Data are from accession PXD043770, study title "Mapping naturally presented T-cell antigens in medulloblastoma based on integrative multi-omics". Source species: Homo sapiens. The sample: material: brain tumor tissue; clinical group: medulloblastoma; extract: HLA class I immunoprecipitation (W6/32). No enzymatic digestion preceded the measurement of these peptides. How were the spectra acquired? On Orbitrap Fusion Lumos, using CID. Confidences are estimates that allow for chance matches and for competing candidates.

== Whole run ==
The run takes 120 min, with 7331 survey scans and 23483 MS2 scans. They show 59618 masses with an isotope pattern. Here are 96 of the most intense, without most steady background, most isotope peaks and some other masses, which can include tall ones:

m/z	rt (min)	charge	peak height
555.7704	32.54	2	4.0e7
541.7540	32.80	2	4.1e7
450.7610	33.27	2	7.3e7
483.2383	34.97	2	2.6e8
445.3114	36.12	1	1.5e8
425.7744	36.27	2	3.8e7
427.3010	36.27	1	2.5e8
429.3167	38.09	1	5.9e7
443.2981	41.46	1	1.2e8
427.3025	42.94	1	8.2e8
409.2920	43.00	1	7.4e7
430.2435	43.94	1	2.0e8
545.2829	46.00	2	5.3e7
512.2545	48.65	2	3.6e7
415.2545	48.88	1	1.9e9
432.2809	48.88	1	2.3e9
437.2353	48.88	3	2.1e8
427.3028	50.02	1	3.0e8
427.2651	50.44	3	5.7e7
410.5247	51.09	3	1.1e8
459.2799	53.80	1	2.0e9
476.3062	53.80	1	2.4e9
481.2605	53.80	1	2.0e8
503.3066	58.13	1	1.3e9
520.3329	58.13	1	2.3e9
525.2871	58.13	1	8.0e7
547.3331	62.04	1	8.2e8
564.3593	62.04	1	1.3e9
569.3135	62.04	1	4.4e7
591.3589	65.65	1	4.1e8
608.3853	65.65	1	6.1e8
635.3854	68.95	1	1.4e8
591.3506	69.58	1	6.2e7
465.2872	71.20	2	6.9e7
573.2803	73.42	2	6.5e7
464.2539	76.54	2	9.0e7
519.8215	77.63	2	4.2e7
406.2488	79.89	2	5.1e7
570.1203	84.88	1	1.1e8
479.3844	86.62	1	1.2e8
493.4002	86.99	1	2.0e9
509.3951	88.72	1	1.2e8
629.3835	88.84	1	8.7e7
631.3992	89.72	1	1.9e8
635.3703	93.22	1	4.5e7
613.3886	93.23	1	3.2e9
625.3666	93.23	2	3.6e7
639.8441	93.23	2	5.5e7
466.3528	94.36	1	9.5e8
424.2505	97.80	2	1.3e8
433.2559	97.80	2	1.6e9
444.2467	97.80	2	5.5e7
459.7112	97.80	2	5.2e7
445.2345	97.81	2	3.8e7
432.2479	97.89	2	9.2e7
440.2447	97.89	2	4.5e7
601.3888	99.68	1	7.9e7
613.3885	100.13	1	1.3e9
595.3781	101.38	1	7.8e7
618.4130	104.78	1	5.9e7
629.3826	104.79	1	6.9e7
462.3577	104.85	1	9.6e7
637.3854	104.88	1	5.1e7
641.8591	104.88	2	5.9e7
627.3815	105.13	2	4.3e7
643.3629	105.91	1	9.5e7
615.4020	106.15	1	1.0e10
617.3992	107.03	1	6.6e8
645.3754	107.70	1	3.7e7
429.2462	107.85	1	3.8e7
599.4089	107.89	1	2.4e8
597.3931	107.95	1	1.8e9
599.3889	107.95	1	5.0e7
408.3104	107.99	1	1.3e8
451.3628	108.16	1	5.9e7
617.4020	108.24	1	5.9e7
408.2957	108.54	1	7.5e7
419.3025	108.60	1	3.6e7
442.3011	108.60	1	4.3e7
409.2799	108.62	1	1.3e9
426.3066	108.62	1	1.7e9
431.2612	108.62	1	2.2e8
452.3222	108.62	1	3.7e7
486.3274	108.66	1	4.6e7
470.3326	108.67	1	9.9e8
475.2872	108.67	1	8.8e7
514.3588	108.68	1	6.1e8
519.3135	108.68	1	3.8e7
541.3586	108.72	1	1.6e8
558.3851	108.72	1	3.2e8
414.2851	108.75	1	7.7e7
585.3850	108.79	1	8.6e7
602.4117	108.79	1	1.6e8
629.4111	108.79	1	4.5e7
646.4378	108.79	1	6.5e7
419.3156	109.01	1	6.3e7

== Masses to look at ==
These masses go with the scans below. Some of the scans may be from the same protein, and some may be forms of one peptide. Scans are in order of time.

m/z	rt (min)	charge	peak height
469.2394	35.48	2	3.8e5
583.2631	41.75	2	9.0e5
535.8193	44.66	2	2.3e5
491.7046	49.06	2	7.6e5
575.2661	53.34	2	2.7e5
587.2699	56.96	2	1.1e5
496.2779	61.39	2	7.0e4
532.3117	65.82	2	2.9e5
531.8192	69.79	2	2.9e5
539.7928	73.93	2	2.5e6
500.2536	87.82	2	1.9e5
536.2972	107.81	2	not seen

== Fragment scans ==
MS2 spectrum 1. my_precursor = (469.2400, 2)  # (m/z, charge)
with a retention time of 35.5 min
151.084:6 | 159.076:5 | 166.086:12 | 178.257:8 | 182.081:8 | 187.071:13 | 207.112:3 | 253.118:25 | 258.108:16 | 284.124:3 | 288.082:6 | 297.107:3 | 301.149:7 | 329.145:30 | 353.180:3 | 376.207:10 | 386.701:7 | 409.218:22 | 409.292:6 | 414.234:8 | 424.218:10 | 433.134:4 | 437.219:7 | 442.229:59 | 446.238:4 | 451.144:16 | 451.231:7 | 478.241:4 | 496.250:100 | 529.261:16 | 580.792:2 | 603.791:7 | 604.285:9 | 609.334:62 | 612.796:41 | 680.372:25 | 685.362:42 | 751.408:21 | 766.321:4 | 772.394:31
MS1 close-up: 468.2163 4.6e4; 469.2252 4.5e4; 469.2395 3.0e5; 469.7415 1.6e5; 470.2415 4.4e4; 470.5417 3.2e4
Interpreted peaks: 166.086 = y1 +F | 253.118 = y2 +S | 409.218 = y3 +R | 496.250 = y4 +S | 609.334 = y5 +I | 680.372 = y6 +A | 751.408 = y7 +A | 376.207 = y7++ | 187.071 = b2 +GE | 258.108 = b3 +A | 329.145 = b4 +A | 442.229 = b5 +I | 529.261 = b6 +S | 685.362 = b7 +R | 772.394 = b8 +S | 386.701 = b8++ | 478.241 = y4-H2O | 424.218 = b5-H2O | 159.076 = a2 | 301.149 = a4 | 414.234 = a5
Best match: GEAAISRSF
ID confidence: confident, 99%
Not ruled out: -

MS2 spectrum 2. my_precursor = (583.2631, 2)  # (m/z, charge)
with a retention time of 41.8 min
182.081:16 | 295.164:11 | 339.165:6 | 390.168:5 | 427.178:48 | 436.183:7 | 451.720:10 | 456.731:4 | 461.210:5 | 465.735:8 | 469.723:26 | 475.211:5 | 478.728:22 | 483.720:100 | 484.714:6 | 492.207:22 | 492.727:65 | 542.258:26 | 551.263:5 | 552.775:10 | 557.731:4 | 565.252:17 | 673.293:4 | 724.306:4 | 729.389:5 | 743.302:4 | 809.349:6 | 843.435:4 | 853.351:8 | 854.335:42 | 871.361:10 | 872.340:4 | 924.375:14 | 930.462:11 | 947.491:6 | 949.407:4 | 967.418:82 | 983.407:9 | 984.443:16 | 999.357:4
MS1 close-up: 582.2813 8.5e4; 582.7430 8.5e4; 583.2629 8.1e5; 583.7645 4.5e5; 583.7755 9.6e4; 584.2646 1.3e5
Interpreted peaks: 182.081 = y1 +Y | 295.164 = y2 +L | 809.349 = y6 | 924.375 = y7 +D | 871.361 = b7 | 436.183 = b7++ | 984.443 = b8 +L | 492.727 = b8++ | 339.165 = b3-H2O | 724.306 = b6-H2O | 853.351 = b7-H2O | 854.335 = b7-NH3 | 427.178 = b7-H2O++ | 967.418 = b8-NH3 | 483.720 = b8-H2O++ | 551.263 = prec-CH4SO++ | 390.168 = internal M[+15.9949]EL
Best match: QLDTHM[+15.9949]ELY
ID confidence: confident, 99%
Not ruled out: -

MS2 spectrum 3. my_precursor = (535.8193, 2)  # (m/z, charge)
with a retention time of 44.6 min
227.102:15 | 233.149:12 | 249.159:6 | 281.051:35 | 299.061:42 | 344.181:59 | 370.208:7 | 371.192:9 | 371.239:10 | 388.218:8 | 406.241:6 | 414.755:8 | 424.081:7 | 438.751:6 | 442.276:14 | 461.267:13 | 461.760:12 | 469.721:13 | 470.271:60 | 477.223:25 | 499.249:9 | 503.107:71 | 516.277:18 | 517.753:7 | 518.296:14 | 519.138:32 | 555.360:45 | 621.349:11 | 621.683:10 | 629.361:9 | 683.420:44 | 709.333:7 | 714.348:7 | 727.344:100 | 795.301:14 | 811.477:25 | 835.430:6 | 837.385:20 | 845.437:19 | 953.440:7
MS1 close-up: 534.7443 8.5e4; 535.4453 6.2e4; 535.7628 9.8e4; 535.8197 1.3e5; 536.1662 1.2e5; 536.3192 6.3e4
Interpreted peaks: 388.218 = y3 +QQL | 516.277 = y4 +Q | 629.361 = y5 +L | 371.239 = b3 +RTL | 442.276 = b4 +A | 555.360 = b5 +L | 683.420 = b6 +Q | 811.477 = b7 +Q | 406.241 = b7++ | 470.271 = b8++ +Q | 370.208 = y3-H2O | 371.192 = y3-NH3 | 499.249 = y4-NH3 | 461.267 = b8-H2O++ | 461.760 = b8-NH3++
Best match: RTLALQQQL
ID confidence: confident, 99%
Not ruled out: -

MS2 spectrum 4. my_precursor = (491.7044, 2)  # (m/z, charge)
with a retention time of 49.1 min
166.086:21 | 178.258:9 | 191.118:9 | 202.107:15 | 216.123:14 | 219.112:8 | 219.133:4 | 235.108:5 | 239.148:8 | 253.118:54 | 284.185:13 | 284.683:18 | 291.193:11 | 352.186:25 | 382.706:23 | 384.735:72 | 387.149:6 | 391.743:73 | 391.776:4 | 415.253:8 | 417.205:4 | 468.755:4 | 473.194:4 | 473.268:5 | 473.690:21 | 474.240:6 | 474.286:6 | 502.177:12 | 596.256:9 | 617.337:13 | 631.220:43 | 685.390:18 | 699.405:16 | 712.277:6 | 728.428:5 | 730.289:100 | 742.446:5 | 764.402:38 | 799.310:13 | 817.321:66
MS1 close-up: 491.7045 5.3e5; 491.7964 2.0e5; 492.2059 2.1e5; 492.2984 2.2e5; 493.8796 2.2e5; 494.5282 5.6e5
Interpreted peaks: 166.086 = y1 +F | 253.118 = y2 +S | 352.186 = y3 +V | 596.256 = y5 +DE | 387.149 = b4 | 502.177 = b5 +D | 631.220 = b6 +E | 730.289 = b7 +V | 817.321 = b8 +S | 235.108 = y2-H2O | 712.277 = b7-H2O | 799.310 = b8-H2O
Best match: AADEDEVSF
ID confidence: confident, 99%
Not ruled out: -

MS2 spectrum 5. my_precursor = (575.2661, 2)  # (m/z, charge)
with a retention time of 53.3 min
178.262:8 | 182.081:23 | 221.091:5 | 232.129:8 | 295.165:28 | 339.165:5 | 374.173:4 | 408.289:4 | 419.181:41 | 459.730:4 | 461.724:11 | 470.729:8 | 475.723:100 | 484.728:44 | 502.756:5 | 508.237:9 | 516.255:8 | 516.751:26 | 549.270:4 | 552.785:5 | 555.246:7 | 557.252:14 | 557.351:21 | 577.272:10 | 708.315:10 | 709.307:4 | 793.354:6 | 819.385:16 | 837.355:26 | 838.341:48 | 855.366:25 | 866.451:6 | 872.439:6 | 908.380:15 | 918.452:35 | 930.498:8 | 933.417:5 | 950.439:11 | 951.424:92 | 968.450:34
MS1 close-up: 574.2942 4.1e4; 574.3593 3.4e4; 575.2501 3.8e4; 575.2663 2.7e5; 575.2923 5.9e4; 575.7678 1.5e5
Compared with scan 2, this peptide measures about 15.99 Da lighter. The peaks in common include that scan's y1 and y2. Moved by the same mass, divided by the ion's charge: scan 2's b7 to 855.366, b8 to 968.450, b8++ to 484.728, y6 to 793.354, y7 to 908.380.
Interpreted peaks: 182.081 = y1 +Y | 295.165 = y2 +L | 555.246 = y4 +ME | 793.354 = y6 +TH | 908.380 = y7 +D | 855.366 = b7 | 968.450 = b8 +L | 484.728 = b8++ | 339.165 = b3-H2O | 577.272 = b5-H2O | 708.315 = b6-H2O | 837.355 = b7-H2O | 838.341 = b7-NH3 | 419.181 = b7-H2O++ | 950.439 = b8-H2O | 951.424 = b8-NH3 | 475.723 = b8-H2O++ | 374.173 = internal MEL
Best match: QLDTHMELY
ID confidence: confident, 99%
Not ruled out: -

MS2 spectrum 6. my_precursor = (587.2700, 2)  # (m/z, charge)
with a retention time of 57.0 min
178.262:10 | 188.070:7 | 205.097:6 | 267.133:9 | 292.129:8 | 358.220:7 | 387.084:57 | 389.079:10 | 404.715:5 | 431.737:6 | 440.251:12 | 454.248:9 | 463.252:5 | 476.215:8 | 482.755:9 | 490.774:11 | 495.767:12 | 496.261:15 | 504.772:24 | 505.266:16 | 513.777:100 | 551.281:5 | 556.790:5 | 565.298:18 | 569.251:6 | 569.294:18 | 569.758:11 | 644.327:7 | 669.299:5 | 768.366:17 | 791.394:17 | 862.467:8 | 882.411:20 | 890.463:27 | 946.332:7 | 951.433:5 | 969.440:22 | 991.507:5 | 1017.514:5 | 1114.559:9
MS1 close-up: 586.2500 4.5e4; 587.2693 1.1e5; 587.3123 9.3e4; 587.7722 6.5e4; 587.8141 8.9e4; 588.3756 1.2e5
Interpreted peaks: 205.097 = y1 +W | 292.129 = y2 +S | 669.299 = b5 | 768.366 = b6 +V | 882.411 = b7 +N | 969.440 = b8 +S | 951.433 = b8-H2O | 476.215 = b8-H2O++
Best match: FSYRDVNSW
ID confidence: confident, 99%
Not ruled out: -

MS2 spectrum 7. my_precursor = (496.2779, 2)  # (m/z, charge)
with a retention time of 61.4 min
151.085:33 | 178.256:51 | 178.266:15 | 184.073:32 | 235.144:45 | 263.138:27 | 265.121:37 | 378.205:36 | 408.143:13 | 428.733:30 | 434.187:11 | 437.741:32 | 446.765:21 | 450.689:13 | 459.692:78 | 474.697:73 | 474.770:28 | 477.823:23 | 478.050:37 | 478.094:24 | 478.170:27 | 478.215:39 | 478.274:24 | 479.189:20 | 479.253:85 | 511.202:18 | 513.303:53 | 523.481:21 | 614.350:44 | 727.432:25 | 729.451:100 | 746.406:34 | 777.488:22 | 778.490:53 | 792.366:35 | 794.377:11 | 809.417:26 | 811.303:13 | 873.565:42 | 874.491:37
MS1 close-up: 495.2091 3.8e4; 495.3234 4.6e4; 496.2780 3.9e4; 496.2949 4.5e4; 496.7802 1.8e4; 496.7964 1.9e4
Interpreted peaks: 265.121 = y2 +M[+15.9949]V | 378.205 = y3 +I | 479.253 = y4 +T | 513.303 = b5 | 614.350 = b6 +T | 727.432 = b7 +I
Best match: ILTNATIM[+15.9949]V
ID confidence: probable, 90%
Not ruled out: -

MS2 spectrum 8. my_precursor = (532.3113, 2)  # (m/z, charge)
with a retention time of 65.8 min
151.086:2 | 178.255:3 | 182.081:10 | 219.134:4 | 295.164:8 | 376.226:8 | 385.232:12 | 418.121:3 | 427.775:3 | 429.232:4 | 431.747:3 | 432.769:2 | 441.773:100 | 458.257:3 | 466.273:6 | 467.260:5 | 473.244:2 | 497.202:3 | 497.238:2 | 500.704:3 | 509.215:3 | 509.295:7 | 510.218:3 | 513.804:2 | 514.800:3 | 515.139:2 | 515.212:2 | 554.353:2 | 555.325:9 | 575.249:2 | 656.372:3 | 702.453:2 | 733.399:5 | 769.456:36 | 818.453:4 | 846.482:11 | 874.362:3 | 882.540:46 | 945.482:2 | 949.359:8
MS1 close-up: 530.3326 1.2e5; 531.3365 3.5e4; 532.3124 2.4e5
Interpreted peaks: 182.081 = y1 +Y | 295.164 = y2 +L | 509.295 = y4 +TL | 555.325 = b5 | 656.372 = b6 +T | 769.456 = b7 +L | 385.232 = b7++ | 882.540 = b8 +L | 441.773 = b8++ | 376.226 = b7-H2O++ | 432.769 = b8-H2O++
Best match: RLDAVTLLY
ID confidence: confident, 99%
Not ruled out: -

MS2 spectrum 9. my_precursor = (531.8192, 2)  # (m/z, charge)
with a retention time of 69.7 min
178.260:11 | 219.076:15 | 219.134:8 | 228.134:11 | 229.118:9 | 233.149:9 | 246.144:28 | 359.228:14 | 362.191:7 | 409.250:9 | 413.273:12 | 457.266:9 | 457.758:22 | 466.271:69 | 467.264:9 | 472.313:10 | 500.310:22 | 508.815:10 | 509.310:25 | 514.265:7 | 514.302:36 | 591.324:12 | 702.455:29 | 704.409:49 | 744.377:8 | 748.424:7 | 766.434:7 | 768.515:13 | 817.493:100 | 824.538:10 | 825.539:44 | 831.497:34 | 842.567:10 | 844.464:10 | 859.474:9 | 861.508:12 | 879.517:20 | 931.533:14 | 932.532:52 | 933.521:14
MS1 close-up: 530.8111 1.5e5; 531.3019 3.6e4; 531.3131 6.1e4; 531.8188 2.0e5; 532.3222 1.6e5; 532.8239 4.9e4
Interpreted peaks: 246.144 = y2 +NL | 359.228 = y3 +L | 472.313 = y4 +L | 591.324 = b5 | 704.409 = b6 +L | 817.493 = b7 +L | 409.250 = b7++ | 931.533 = b8 +N | 466.271 = b8++ | 228.134 = y2-H2O | 229.118 = y2-NH3 | 457.266 = b8-H2O++ | 457.758 = b8-NH3++
Best match: VRTSFLLNL
ID confidence: confident, 99%
Not ruled out: -
Likely interfering peptide: AILKYIETL, charge 2, m/z 532.32; its peaks: 233.149 = y2 | 362.191 = y3 | 702.455 = b6 | 766.434 = y6 | 831.497 = b7 | 879.517 = y7

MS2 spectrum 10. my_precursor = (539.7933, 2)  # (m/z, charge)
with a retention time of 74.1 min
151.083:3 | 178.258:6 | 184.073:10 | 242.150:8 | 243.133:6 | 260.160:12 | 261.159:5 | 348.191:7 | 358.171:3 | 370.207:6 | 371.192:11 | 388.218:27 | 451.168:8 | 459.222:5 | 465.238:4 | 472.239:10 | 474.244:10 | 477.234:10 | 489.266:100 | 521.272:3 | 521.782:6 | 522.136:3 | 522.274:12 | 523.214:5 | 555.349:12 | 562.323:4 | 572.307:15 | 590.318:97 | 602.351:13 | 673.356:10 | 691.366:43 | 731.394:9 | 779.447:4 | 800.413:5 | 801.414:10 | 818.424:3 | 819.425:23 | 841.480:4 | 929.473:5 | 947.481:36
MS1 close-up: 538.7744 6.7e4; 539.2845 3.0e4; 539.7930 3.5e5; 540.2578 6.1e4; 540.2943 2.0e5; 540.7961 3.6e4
Interpreted peaks: 260.160 = y2 +QL | 388.218 = y3 +Q | 489.266 = y4 +T | 602.351 = y5 +L | 731.394 = y6 +E | 818.424 = y7 +S | 261.159 = b2 +FL | 348.191 = b3 +S | 477.234 = b4 +E | 590.318 = b5 +L | 691.366 = b6 +T | 819.425 = b7 +Q | 947.481 = b8 +Q | 242.150 = y2-H2O | 243.133 = y2-NH3 | 370.207 = y3-H2O | 371.192 = y3-NH3 | 472.239 = y4-NH3 | 800.413 = y7-H2O | 459.222 = b4-H2O | 572.307 = b5-H2O | 673.356 = b6-H2O | 801.414 = b7-H2O | 929.473 = b8-H2O | 562.323 = a5 | 358.171 = internal TQQ
Best match: FLSELTQQL
ID confidence: confident, 99%
Not ruled out: -

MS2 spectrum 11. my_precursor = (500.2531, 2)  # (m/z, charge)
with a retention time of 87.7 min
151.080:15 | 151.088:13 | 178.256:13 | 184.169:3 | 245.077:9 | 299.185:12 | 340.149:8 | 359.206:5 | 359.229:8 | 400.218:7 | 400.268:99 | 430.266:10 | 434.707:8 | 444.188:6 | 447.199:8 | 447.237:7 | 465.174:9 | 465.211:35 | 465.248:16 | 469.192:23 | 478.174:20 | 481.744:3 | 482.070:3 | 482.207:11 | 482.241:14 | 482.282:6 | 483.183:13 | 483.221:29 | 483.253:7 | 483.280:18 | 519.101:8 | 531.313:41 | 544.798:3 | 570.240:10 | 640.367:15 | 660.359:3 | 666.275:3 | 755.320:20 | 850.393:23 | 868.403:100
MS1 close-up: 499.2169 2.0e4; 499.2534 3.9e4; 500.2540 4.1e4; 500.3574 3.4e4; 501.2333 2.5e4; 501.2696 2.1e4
Interpreted peaks: 430.266 = y4 | 531.313 = y5 +T | 660.359 = y6 +E | 340.149 = b3 +[-17.0265]-QLD | 469.192 = b4 +E | 570.240 = b5 +T | 755.320 = b7 +NA | 868.403 = b8 +L | 666.275 = b6-H2O | 850.393 = b8-H2O | 400.218 = internal TNAL
Best match: [-17.0265]-QLDETNALL
ID confidence: confident, 99%
Not ruled out: -

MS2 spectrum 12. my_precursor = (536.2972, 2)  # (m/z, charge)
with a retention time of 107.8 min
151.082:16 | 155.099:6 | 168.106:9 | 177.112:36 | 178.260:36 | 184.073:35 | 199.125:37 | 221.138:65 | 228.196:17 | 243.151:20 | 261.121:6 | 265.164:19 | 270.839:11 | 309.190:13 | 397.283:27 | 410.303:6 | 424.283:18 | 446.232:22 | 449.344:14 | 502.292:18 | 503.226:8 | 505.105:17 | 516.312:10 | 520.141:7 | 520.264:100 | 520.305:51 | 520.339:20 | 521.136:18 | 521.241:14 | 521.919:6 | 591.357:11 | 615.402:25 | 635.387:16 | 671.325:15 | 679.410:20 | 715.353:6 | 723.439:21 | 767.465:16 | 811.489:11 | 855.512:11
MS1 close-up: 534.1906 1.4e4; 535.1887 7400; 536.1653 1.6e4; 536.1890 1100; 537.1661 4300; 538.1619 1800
Interpreted peaks: -
Best match: no peptide assigned

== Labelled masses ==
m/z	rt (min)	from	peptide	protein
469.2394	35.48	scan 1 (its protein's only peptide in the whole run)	GEAAISRSF	PDLIM2 (rests on one peptide)
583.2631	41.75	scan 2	QLDTHM[+15.9949]ELY	MACF1
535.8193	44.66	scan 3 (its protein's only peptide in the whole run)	RTLALQQQL	HMG20B (rests on one peptide)
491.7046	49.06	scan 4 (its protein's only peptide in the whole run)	AADEDEVSF	LASP1 (rests on one peptide)
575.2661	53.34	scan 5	QLDTHMELY	MACF1
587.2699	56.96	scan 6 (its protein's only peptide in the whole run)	FSYRDVNSW	DGAT1 (rests on one peptide)
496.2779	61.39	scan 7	ILTNATIM[+15.9949]V	PRPF31
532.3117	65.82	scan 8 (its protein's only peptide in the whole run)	RLDAVTLLY	SLC35E4 (rests on one peptide)
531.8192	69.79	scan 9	VRTSFLLNL	MYO1C
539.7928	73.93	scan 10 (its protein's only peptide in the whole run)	FLSELTQQL	MIF (rests on one peptide)
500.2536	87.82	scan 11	[-17.0265]-QLDETNALL	ROCK2
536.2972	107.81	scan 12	unlabelled	-